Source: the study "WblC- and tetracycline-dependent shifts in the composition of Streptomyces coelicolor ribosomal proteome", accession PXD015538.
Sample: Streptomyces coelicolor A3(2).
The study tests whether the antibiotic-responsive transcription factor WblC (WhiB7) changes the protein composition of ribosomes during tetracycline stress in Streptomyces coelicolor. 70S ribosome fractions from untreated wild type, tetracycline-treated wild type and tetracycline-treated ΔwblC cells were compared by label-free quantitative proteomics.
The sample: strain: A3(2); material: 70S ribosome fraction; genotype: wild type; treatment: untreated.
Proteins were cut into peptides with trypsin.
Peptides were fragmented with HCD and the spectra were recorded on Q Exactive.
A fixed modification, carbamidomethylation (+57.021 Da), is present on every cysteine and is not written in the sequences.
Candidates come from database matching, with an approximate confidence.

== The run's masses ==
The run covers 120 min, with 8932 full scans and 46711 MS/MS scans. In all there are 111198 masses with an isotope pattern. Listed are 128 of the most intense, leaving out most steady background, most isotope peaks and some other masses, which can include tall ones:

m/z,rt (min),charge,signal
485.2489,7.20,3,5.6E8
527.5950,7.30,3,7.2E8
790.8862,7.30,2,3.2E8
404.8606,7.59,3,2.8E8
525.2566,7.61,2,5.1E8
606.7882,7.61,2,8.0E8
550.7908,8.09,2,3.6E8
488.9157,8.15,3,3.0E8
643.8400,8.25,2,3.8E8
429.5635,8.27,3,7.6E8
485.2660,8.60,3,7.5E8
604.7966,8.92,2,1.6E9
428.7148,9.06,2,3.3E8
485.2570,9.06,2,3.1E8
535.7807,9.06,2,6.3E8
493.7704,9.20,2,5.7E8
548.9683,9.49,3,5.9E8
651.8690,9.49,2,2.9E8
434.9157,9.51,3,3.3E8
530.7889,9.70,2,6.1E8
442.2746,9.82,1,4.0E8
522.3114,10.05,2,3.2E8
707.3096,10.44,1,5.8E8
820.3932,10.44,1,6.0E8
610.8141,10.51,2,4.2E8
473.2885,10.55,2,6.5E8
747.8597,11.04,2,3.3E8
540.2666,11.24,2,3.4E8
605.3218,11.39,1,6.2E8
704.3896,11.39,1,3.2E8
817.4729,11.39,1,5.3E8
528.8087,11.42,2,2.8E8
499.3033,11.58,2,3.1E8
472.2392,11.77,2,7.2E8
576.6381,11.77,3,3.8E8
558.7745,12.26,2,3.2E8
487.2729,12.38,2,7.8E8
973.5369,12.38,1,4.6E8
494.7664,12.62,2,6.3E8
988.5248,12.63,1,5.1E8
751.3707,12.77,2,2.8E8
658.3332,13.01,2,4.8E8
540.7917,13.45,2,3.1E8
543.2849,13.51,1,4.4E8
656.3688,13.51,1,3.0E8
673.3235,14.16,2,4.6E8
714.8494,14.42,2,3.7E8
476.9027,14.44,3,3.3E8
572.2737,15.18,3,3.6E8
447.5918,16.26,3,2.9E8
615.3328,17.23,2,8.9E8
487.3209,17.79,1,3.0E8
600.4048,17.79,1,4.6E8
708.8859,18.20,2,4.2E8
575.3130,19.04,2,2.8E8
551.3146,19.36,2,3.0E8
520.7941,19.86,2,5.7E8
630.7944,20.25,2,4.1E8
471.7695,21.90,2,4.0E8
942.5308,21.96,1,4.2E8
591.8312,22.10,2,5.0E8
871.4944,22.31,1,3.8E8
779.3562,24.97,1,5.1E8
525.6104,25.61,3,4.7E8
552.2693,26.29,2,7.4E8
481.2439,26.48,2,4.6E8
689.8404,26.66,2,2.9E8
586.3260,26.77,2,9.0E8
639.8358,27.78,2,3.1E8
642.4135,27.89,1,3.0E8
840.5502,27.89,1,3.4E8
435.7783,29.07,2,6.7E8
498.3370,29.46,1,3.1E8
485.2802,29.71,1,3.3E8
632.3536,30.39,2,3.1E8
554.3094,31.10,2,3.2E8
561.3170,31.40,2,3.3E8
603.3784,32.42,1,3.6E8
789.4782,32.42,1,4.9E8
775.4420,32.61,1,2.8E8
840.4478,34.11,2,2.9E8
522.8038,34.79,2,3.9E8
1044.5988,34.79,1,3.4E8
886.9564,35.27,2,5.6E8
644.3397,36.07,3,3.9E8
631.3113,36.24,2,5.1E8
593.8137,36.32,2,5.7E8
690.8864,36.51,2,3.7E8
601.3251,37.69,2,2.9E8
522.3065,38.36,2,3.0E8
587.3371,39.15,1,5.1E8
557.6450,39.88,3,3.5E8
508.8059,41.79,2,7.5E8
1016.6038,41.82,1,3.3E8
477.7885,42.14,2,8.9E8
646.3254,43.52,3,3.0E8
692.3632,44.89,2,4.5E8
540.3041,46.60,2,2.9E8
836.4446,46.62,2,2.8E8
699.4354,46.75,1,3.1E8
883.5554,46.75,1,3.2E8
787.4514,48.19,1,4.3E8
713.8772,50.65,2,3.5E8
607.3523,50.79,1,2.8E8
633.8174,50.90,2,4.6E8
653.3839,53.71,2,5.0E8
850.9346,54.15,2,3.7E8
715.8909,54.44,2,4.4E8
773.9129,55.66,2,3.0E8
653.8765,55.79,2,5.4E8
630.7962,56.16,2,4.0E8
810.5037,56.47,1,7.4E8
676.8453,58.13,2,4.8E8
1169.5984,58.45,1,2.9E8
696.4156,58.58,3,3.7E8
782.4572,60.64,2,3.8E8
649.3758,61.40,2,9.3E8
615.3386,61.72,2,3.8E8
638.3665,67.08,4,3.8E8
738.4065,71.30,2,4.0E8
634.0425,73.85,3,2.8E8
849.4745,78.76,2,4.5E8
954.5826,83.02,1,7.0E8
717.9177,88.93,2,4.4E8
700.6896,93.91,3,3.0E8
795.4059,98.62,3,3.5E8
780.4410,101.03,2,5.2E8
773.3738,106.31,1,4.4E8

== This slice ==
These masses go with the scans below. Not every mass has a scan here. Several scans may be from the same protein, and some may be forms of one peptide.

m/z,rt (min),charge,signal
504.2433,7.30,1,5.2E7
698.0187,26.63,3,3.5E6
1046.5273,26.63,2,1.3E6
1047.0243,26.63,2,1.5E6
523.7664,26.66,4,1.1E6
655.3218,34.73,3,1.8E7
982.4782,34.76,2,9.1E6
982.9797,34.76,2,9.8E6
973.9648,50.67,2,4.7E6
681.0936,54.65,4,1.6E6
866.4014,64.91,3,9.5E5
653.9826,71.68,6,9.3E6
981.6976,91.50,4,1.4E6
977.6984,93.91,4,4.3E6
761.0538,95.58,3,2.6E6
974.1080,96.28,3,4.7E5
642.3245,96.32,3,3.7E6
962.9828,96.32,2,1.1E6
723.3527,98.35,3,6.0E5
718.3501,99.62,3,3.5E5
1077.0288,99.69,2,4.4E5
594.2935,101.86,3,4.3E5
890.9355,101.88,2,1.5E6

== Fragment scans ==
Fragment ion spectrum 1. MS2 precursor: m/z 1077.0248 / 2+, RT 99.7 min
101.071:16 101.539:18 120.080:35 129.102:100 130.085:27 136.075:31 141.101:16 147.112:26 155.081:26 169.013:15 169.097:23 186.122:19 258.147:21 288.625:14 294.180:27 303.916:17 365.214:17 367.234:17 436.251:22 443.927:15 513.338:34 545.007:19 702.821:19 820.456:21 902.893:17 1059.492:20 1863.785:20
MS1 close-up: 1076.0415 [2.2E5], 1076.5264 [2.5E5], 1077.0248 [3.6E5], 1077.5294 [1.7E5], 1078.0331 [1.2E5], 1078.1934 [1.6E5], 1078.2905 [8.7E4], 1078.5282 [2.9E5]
Annotated peaks:
y1 +K 147.112
y2 +F 294.180
y3 +A 365.214
y4 +A 436.251
y8 820.456
y1-H2O 129.102
y1-NH3 130.085
Q immonium 101.071
F immonium 120.080
ID: EGGKMSDDTLQAVAEAIAAFK picked at isotope +1, 0.85
Source protein: ATP synthase subunit alpha (atpA, Q9K4D5)

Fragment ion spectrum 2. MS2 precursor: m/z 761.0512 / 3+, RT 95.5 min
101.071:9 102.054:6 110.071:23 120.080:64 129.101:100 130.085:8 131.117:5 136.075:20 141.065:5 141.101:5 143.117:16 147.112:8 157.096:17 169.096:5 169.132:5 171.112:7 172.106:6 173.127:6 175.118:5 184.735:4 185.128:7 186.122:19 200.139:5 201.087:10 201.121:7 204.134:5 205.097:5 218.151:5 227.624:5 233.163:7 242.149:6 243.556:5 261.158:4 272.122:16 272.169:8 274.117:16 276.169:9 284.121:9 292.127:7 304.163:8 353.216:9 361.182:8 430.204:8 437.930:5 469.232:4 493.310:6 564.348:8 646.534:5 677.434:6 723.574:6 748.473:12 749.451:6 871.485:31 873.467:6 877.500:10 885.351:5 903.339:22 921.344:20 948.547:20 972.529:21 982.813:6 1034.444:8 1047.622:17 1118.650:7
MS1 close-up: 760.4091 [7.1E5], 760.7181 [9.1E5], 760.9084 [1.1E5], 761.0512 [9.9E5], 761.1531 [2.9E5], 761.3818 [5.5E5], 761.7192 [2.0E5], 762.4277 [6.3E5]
Annotated peaks:
y1 +K 147.112
y4 +AFK 493.310
y5 +A 564.348
y6 +I 677.434
y7 +A 748.473
y8 +E 877.500
y9 +A 948.547
y10 +V 1047.622
y11 +A 1118.650
b9 921.344
b10 +L 1034.444
y1-H2O 129.101
y1-NH3 130.085
b9-H2O 903.339
a1 102.054
int(AVA) 242.149
int(AEA) 272.122
Q immonium 101.071
F immonium 120.080
ID: EGGKMSDDTLQAVAEAIAAFKK picked at isotope +1, 0.98
Source protein: ATP synthase subunit alpha (atpA, Q9K4D5)

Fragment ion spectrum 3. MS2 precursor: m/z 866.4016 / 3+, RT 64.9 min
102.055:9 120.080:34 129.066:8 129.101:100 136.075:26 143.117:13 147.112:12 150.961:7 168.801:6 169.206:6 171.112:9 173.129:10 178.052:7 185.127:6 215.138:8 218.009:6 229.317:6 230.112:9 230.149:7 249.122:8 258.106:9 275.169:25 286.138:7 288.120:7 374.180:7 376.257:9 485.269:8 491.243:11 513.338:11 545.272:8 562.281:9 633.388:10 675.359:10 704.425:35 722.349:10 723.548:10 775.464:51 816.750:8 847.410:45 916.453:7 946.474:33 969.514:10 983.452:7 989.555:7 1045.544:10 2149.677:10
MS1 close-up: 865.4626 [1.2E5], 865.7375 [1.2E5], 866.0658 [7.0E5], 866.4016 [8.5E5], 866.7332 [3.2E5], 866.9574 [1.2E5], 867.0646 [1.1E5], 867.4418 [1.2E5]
Annotated peaks:
y1 +K 147.112
y3 +AG 275.169
y5 +TD 491.243
y6 +A 562.281
y7 +L 675.359
y9 +GD 847.410
y10 +V 946.474
y11 +V 1045.544
b2 +GL 171.112
y1-H2O 129.101
b5-H2O 545.272
a2 143.117
int(GDL) 286.138
E immonium 102.055
Y immonium 136.075
ID: GLTQYDEDENGNLTVVGDLATDAGK picked at isotope +2, 0.40; else GLTQYDEDEN[Deamidated]GNLTVVGDLATDAGK picked at isotope +1, 0.35; else GLTQYDEDENGN[Deamidated]LTVVGDLATDAGK picked at isotope +1, 0.10
The extra dalton could be deamidation or an isotope peak.
Source protein: BldKB, putative ABC transport system lipoprotein (bldKB, Q93IU2)

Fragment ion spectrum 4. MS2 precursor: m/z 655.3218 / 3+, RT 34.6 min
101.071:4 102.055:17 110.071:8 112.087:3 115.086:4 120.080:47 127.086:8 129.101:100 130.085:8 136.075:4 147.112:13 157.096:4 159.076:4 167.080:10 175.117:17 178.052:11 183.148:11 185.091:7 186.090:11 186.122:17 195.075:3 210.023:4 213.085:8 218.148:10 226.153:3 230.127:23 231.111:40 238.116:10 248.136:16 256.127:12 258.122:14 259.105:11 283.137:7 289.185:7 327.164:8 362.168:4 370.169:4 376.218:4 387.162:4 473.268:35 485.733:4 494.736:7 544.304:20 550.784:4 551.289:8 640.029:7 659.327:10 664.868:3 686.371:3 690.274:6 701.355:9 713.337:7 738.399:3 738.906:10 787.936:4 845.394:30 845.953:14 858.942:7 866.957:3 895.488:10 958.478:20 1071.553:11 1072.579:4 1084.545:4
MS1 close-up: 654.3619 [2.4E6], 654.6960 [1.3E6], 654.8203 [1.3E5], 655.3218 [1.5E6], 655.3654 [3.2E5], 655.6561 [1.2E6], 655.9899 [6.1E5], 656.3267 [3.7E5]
Annotated peaks:
y1 +K 147.112
y2 +A 218.148
y3 +A 289.185
y4 +S 376.218
y5 +P 473.268
y6 +A 544.304
y7 +D 659.327
y9 +GE 845.394
y10 +L 958.478
y11 +L 1071.553
y1-H2O 129.101
y1-NH3 130.085
b2-H2O 258.122
b2-NH3 259.105
b3-H2O 387.162
b6-H2O 690.274
b9-H2O 2+ 494.736
a1 101.071
a2 248.136
int(APS-H2O) 238.116
int(APS) 256.127
int(APSA) 327.164
E immonium 102.055
F immonium 120.080
ID: QFETSDGKLLGEDAPSAAK, 0.99
Source protein: ATP synthase subunit alpha (atpA, Q9K4D5)

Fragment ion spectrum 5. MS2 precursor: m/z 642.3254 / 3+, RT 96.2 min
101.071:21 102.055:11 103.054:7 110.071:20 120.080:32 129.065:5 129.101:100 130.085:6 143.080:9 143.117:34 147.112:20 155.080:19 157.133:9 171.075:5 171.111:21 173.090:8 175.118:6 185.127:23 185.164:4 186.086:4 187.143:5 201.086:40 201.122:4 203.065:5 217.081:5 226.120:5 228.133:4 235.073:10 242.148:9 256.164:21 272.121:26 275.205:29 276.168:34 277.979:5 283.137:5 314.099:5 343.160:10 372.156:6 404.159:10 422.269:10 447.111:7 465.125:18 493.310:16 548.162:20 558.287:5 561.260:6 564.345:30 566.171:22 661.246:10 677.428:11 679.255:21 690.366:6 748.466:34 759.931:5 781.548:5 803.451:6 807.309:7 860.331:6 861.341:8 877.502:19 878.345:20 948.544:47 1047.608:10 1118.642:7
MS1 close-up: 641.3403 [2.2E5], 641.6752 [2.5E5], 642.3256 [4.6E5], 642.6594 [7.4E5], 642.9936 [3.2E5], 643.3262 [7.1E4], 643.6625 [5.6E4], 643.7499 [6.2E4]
Annotated peaks:
y1 +K 147.112
y2 +K 275.205
y3 +F 422.269
y4 +A 493.310
y5 +A 564.345
y6 +I 677.428
y7 +A 748.466
y8 +E 877.502
y9 +A 948.544
y10 +V 1047.608
y11 +A 1118.642
b2 +M[Oxidation]S 235.073
b4 +DD 465.125
b5 +T 566.171
b6 +L 679.255
b7 +Q 807.309
b8 +A 878.345
y1-H2O 129.101
y1-NH3 130.085
b2-CH4SO 171.075
b4-H2O 447.111
b5-H2O 548.162
b6-H2O 661.246
b8-H2O 860.331
int(AA) 143.080
int(AV-CO) 143.117
int(AI-CO) 157.133
int(AV) 171.111
int(AE-CO) 173.090
int(AI) 185.127
int(AE) 201.086
int(SD) 203.065
int(DT) 217.081
int(LQ) 242.148
int(AIA) 256.164
int(AEA) 272.121
int(FK) 276.168
Q immonium 101.071
E immonium 102.055
F immonium 120.080
ID: M[Oxidation]SDDTLQAVAEAIAAFKK, 0.99
Source protein: ATP synthase subunit alpha (atpA, Q9K4D5)

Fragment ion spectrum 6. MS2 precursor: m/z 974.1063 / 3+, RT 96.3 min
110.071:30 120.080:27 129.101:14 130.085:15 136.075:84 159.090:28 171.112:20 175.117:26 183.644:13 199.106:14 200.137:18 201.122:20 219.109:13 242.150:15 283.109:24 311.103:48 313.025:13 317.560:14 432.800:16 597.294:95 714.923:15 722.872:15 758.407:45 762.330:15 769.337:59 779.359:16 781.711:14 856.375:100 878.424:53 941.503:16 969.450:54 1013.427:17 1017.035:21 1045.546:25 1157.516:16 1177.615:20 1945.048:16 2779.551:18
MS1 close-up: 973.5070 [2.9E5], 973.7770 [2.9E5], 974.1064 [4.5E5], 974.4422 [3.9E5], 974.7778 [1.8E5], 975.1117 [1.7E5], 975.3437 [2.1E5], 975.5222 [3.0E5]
Annotated peaks:
y1 +R 175.117
y5 597.294
y7 +GD 769.337
y8 +S 856.375
y9 +L 969.450
b2 +M[Oxidation]Y 311.103
a2 283.109
int(PT-CO) 171.112
int(PT) 199.106
int(LS) 201.122
int(LQ) 242.150
Y immonium 136.075
W immonium 159.090
ID: M[Oxidation]YSSYITDGPTYLQQWLSGDGTTYR picked at isotope +1, 0.85
Source protein: BldKB, putative ABC transport system lipoprotein (bldKB, Q93IU2)

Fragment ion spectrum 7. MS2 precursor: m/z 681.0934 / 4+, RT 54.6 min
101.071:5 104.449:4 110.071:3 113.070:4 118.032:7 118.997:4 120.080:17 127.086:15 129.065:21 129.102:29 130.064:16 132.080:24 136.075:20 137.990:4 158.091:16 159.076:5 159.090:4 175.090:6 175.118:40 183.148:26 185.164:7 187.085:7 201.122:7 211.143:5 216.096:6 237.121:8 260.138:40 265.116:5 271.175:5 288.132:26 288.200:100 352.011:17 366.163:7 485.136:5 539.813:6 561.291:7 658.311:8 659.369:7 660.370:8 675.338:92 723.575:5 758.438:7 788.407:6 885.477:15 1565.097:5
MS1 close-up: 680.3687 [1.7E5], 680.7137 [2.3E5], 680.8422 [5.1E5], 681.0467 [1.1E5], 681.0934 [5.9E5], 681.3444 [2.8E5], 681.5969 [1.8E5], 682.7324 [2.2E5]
Annotated peaks:
y1 +R 175.118
y2 +I 288.200
y5 +SAD 561.291
y6 +N 675.338
y8 +PI 885.477
b2 +TW 288.132
y1-NH3 158.091
y2-NH3 271.175
y6-NH3 658.311
a2 260.138
int(SA) 159.076
int(PI-CO) 183.148
int(PI) 211.143
int(TY-CO) 237.121
int(TY) 265.116
int(TYT) 366.163
Y immonium 136.075
W immonium 159.090
ID: TWTYTLKDNLKDANGNPINSADIR picked at isotope +1, 0.80; else TWTYTLKDNLKDAN[Deamidated]GNPINSADIR, 0.05
The extra dalton could be deamidation or an isotope peak.
Source protein: BldKB, putative ABC transport system lipoprotein (bldKB, Q93IU2)

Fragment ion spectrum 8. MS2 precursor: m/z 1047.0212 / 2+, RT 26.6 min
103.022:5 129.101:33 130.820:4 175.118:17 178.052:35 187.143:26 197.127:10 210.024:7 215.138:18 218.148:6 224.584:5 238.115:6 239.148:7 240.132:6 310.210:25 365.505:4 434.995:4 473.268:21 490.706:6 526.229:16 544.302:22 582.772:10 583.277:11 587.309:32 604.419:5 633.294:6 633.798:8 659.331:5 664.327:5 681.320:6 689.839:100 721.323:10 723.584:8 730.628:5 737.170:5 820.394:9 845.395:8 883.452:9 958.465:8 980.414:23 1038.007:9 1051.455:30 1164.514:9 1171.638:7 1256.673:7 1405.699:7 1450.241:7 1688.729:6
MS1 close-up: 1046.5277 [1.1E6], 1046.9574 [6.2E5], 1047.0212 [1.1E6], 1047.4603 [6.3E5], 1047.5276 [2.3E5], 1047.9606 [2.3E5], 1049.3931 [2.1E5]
Annotated peaks:
y2 +AK 218.148
y5 +PSA 473.268
y6 +A 544.302
y7 +D 659.331
y9 +GE 845.395
y13 1256.673
y1-H2O 129.101
b2-H2O 239.148
b2-NH3 240.132
parent-NH3 2+ 1038.007
ID: KQFETSDGKLLGEDAPSAAK picked at isotope +1, 0.85
Source protein: ATP synthase subunit alpha (atpA, Q9K4D5)

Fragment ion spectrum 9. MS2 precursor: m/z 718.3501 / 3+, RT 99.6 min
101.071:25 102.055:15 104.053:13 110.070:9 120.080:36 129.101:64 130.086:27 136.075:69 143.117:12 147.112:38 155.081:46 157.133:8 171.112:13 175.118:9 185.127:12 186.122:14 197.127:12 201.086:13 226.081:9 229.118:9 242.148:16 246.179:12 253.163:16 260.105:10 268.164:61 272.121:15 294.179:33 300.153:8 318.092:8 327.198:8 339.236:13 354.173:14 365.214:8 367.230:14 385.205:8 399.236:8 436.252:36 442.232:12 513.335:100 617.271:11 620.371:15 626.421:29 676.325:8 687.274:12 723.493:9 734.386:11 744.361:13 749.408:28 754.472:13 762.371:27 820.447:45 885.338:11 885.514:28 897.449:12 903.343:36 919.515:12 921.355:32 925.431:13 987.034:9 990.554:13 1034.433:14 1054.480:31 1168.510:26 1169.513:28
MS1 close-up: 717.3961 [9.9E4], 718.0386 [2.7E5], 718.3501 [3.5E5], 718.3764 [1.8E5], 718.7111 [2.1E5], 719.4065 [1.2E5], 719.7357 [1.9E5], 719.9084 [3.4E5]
Annotated peaks:
y1 +K 147.112
y2 +F 294.179
y3 +A 365.214
y4 +A 436.252
y6 +AI 620.371
y7 +E 749.408
y8 +A 820.447
y9 +V 919.515
y10 +A 990.554
b9 921.355
b10 +L 1034.433
b12 2+ +QA 617.271
y1-H2O 129.101
y1-NH3 130.086
b3-H2O 226.081
b4-H2O 354.173
b7-H2O 687.274
b9-H2O 903.343
a1 102.055
int(AVA) 242.148
int(AEA) 272.121
int(VAE) 300.153
int(SDD) 318.092
int(AIAA) 327.198
int(AEAI) 385.205
Q immonium 101.071
M immonium 104.053
F immonium 120.080
ID: EGGKMSDDTLQAVAEAIAAFK picked at isotope +1, 0.65; else EGGKMSDDTLQ[Deamidated]AVAEAIAAFK, 0.20
The extra dalton could be deamidation or an isotope peak.
Source protein: ATP synthase subunit alpha (atpA, Q9K4D5)

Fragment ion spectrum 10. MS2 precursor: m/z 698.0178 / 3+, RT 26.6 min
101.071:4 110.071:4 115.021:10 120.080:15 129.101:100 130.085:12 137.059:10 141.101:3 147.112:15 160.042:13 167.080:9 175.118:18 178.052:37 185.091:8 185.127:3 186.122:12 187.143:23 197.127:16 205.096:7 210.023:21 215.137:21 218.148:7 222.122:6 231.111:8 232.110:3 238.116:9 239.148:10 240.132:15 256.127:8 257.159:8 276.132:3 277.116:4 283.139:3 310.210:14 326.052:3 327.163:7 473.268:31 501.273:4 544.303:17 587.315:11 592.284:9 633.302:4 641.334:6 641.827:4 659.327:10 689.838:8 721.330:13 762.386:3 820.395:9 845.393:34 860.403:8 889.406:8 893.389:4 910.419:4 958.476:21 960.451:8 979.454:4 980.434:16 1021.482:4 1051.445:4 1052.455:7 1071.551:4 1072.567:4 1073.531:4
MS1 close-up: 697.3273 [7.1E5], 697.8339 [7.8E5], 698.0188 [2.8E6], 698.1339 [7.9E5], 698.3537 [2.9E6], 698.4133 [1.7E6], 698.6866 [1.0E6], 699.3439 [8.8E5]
Compared with scan 4, the neutral mass is about 128.09 Da heavier. Shared peaks include that scan's y1, y2, y5, y6, y7, y9, y10 and y11.
Annotated peaks:
y1 +K 147.112
y2 +A 218.148
y5 +PSA 473.268
y6 +A 544.303
y7 +D 659.327
y9 +GE 845.393
y10 +L 958.476
y11 +L 1071.551
b2 +KQ 257.159
b8 893.389
b9 +K 1021.482
y1-H2O 129.101
y1-NH3 130.085
b2-H2O 239.148
b2-NH3 240.132
b2-H2O 2+ 120.080
int(APS-H2O) 238.116
int(APS) 256.127
int(APSA) 327.163
Q immonium 101.071
ID: KQFETSDGKLLGEDAPSAAK, 0.99
Source protein: ATP synthase subunit alpha (atpA, Q9K4D5)

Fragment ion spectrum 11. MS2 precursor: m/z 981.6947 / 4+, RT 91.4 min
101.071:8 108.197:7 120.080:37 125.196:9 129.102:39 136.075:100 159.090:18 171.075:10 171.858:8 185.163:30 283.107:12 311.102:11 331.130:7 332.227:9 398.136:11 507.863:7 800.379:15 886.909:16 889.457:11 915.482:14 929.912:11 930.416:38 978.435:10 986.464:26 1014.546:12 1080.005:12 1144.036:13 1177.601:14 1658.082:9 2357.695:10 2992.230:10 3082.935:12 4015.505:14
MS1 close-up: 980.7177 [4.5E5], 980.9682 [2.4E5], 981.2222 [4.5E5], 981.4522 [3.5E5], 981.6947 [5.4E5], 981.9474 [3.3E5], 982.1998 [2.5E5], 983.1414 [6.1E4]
Annotated peaks:
y3 +KGK 332.227
y11 1177.601
y15 2+ 800.379
y18 2+ +SGD 929.912
y19 2+ +L 986.464
y21 2+ +Q[Deamidated]W 1144.036
b2 +M[Oxidation]Y 311.102
b3 +S 398.136
y1-H2O 129.102
y9-NH3 889.457
a2 283.107
Q immonium 101.071
Y immonium 136.075
W immonium 159.090
y18 2+ 13C 930.416
ID: M[Oxidation]YSSYITDGPTYLQQ[Deamidated]WLSGDGTTYRDAYAGPDKGK picked at isotope +1, 0.50; else M[Oxidation]YSSYITDGPTYLQ[Deamidated]QWLSGDGTTYRDAYAGPDKGK picked at isotope +1, 0.05
Source protein: BldKB, putative ABC transport system lipoprotein (bldKB, Q93IU2), if the peptide is right

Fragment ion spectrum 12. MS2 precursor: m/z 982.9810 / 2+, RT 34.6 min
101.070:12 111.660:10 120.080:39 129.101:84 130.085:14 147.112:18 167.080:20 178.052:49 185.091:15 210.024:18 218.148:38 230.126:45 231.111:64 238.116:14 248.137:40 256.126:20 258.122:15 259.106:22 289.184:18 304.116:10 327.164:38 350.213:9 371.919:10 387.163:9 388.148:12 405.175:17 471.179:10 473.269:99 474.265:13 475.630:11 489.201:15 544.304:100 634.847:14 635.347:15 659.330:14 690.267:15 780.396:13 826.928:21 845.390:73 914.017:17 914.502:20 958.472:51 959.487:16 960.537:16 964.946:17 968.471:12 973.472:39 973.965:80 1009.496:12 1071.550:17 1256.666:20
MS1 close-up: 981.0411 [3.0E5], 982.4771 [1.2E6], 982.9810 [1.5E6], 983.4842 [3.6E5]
Annotated peaks:
y1 +K 147.112
y2 +A 218.148
y3 +A 289.184
y5 +PS 473.269
y6 +A 544.304
y7 +D 659.330
y9 +GE 845.390
y10 +L 958.472
y11 +L 1071.550
y13 +GK 1256.666
y16 2+ +TSD 780.396
b3 +QFE 405.175
y1-H2O 129.101
y1-NH3 130.085
b2-H2O 258.122
b2-NH3 259.106
b3-H2O 387.163
b3-NH3 388.148
b4-NH3 489.201
b6-H2O 690.267
a1 101.070
a2 248.137
parent-H2O 2+ 973.472
parent-NH3 2+ 973.965
int(PS-H2O) 167.080
int(PS) 185.091
int(APS-H2O) 238.116
int(APS) 256.126
int(APSA) 327.164
F immonium 120.080
ID: QFETSDGKLLGEDAPSAAK picked at isotope +1, 0.99
Source protein: ATP synthase subunit alpha (atpA, Q9K4D5)

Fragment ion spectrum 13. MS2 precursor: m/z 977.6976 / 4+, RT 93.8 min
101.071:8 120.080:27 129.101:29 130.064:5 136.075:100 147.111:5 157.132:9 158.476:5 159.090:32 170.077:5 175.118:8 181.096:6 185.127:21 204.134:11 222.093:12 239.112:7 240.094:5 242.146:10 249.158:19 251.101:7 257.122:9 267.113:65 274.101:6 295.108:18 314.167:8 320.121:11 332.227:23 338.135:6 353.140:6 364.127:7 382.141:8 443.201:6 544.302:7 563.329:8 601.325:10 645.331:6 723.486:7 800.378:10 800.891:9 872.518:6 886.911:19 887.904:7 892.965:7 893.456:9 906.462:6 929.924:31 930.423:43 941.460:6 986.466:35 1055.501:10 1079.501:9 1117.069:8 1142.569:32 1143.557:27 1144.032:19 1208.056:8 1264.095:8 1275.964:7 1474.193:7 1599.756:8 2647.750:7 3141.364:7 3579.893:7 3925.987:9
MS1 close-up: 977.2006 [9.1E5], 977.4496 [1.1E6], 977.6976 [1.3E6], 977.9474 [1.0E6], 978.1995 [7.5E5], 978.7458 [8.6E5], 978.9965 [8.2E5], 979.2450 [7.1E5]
Annotated peaks:
y1 +K 147.111
y2 +G 204.134
y3 +K 332.227
y5 +PD 544.302
y6 +G 601.325
y9 +AYA 906.462
y15 1599.756
y15 2+ 800.378
y18 2+ +SGD 929.924
y19 2+ +L 986.466
y20 2+ +W 1079.501
y21 2+ +Q[Deamidated] 1144.032
y22 2+ +Q 1208.056
b2 +MY 295.108
b3 +S 382.141
y1-H2O 129.101
b3-H2O 364.127
a2 267.113
int(LQ) 242.146
int(YS) 251.101
int(TDG) 274.101
int(YSS-H2O) 320.121
int(YSS) 338.135
Q immonium 101.071
Y immonium 136.075
W immonium 159.090
y18 2+ 13C 930.423
ID: MYSSYITDGPTYLQQ[Deamidated]WLSGDGTTYRDAYAGPDKGK picked at isotope +1, 0.80; else MYSSYITDGPTYLQQWLSGDGTTYRDAYAGPDKGK picked at isotope +2, 0.05
The extra dalton could be deamidation or an isotope peak.
Source protein: BldKB, putative ABC transport system lipoprotein (bldKB, Q93IU2)

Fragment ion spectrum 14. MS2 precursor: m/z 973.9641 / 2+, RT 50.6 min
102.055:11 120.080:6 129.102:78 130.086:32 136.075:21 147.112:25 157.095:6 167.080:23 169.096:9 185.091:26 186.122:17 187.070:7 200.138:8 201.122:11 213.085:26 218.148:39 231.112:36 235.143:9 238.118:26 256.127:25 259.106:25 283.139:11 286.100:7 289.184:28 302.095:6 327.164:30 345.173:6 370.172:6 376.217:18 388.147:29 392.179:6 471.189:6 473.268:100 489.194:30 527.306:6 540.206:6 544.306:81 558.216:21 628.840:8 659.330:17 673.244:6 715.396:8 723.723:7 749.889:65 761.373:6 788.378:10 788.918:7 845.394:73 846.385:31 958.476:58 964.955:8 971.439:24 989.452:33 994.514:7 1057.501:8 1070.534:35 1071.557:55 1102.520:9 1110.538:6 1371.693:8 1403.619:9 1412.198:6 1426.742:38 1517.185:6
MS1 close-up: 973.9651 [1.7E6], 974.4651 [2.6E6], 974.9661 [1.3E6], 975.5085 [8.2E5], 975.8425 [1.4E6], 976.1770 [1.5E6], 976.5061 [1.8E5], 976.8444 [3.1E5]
Compared with scan 4, the neutral mass is about 17.03 Da lighter. The peaks in common include that scan's y3, y4, y5, y6, y7, y9, y10 and y11.
Annotated peaks:
y1 +K 147.112
y2 +A 218.148
y3 +A 289.184
y4 +S 376.217
y5 +P 473.268
y6 +A 544.306
y7 +D 659.330
y8 +E 788.378
y9 +G 845.394
y10 +L 958.476
y11 +L 1071.557
y13 2+ +GK 628.840
y14 +D 1371.693
b2 +[Gln->pyro-Glu]-QF 259.106
b3 +E 388.147
b4 +T 489.194
b9 989.452
b13 1403.619
y1-H2O 129.102
y1-NH3 130.086
y2-H2O 200.138
y2-NH3 201.122
b4-H2O 471.189
b5-H2O 558.216
b6-H2O 673.244
b9-H2O 971.439
a2 231.112
parent-H2O 2+ 964.955
int(PS-CO) 157.095
int(PS-H2O) 167.080
int(AP) 169.096
int(PS) 185.091
int(GK) 186.122
int(GE) 187.070
int(APS-H2O) 238.118
int(APS) 256.127
int(GED) 302.095
int(APSA) 327.164
E immonium 102.055
F immonium 120.080
ID: [Gln->pyro-Glu]-QFETSDGKLLGEDAPSAAK, 0.99
Source protein: ATP synthase subunit alpha (atpA, Q9K4D5)

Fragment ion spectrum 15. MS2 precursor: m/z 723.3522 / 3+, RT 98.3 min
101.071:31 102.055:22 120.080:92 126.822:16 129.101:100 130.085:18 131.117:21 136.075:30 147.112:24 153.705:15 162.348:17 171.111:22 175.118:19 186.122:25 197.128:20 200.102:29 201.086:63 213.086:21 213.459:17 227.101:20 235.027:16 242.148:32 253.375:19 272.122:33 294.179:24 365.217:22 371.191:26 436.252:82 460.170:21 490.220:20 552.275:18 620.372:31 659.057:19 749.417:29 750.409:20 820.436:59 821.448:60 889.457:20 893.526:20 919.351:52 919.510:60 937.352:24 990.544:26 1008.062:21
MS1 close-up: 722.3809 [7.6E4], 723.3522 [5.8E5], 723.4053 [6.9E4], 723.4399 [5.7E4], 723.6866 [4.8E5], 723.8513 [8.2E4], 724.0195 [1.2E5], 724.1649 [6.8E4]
Annotated peaks:
y1 +K 147.112
y2 +F 294.179
y3 +A 365.217
y4 +A 436.252
y6 +AI 620.372
y7 +E 749.417
y9 +VA 919.510
y10 +A 990.544
b9 937.352
y1-H2O 129.101
y1-NH3 130.085
b9-H2O 919.351
b9-H2O 2+ 460.170
a1 102.055
int(AVA) 242.148
int(AEA) 272.122
int(AVAE) 371.191
Q immonium 101.071
F immonium 120.080
ID: EGGKM[Oxidation]SDDTLQAVAEAIAAFK, 0.90
Source protein: ATP synthase subunit alpha (atpA, Q9K4D5)

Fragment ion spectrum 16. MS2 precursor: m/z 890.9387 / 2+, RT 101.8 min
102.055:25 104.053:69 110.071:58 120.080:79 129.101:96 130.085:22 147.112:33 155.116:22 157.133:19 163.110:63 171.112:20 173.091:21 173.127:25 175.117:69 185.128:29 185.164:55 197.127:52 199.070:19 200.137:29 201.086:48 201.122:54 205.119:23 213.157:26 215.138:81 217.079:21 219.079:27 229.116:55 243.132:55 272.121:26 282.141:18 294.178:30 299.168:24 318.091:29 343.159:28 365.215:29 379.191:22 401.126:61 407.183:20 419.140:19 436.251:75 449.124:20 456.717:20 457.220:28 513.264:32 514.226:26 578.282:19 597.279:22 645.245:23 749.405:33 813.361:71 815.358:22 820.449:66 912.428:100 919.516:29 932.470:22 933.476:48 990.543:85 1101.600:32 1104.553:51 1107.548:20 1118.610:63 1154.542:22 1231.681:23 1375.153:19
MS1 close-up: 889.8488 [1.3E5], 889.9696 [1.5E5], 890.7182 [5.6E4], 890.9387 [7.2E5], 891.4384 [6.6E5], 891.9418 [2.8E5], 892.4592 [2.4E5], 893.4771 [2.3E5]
Against scan 15, the neutral mass is about 387.17 Da lighter. The peaks in common include that scan's y1, y2, y3, y4, y7, y9 and y10.
Annotated peaks:
y1 +K 147.112
y2 +F 294.178
y3 +A 365.215
y4 +A 436.251
y7 +EAI 749.405
y8 +A 820.449
y9 +V 919.516
y10 +A 990.543
y11 +Q 1118.610
b2 +MS 219.079
b4 +DD 449.124
y1-H2O 129.101
y1-NH3 130.085
b6-H2O 645.245
int(AEA) 272.121
int(QAV) 299.168
int(SDD) 318.091
int(SDDT) 419.140
E immonium 102.055
M immonium 104.053
F immonium 120.080
ID: MSDDTLQAVAEAIAAFK, 0.99
Source protein: ATP synthase subunit alpha (atpA, Q9K4D5)

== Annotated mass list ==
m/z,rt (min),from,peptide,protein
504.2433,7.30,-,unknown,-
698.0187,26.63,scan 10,KQFETSDGKLLGEDAPSAAK,atpA
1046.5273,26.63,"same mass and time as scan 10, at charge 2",KQFETSDGKLLGEDAPSAAK,atpA
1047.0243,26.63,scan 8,KQFETSDGKLLGEDAPSAAK picked at isotope +1,atpA
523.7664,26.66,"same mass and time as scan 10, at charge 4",KQFETSDGKLLGEDAPSAAK,atpA
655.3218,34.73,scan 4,QFETSDGKLLGEDAPSAAK,atpA
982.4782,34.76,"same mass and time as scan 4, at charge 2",QFETSDGKLLGEDAPSAAK,atpA
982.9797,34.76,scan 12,QFETSDGKLLGEDAPSAAK picked at isotope +1,atpA
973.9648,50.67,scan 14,[Gln->pyro-Glu]-QFETSDGKLLGEDAPSAAK,atpA
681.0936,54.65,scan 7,TWTYTLKDNLKDANGNPINSADIR picked at isotope +1 (uncertain),bldKB
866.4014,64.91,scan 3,GLTQYDEDENGNLTVVGDLATDAGK picked at isotope +2 (uncertain),bldKB
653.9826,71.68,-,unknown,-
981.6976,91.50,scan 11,M[Oxidation]YSSYITDGPTYLQQ[Deamidated]WLSGDGTTYRDAYAGPDKGK picked at isotope +1 (only a guess),"bldKB, if the peptide is right"
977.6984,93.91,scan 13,MYSSYITDGPTYLQQ[Deamidated]WLSGDGTTYRDAYAGPDKGK picked at isotope +1 (uncertain),bldKB
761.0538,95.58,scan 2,EGGKMSDDTLQAVAEAIAAFKK picked at isotope +1,atpA
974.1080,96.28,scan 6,M[Oxidation]YSSYITDGPTYLQQWLSGDGTTYR picked at isotope +1,bldKB
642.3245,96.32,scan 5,M[Oxidation]SDDTLQAVAEAIAAFKK,atpA
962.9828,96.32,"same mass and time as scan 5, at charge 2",M[Oxidation]SDDTLQAVAEAIAAFKK,atpA
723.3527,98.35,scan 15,EGGKM[Oxidation]SDDTLQAVAEAIAAFK,atpA
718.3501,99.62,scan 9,EGGKMSDDTLQAVAEAIAAFK picked at isotope +1 (uncertain),atpA
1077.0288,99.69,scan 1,EGGKMSDDTLQAVAEAIAAFK picked at isotope +1,atpA
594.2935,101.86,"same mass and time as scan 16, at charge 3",MSDDTLQAVAEAIAAFK,atpA
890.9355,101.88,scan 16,MSDDTLQAVAEAIAAFK,atpA

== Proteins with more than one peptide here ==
- Scans 1, 2, 4, 5, 8, 9, 10, 12, 14, 15 and 16: 6 peptides of ATP synthase subunit alpha (atpA, Q9K4D5). These scans cover residues 489-529 of its 529 residues.
- Scans 3, 6, 7 and 13: 4 peptides of BldKB, putative ABC transport system lipoprotein (bldKB, Q93IU2). These scans cover residues 107-131, 138-161 and 167-201 of its 600 residues. Scan 11 may belong here too.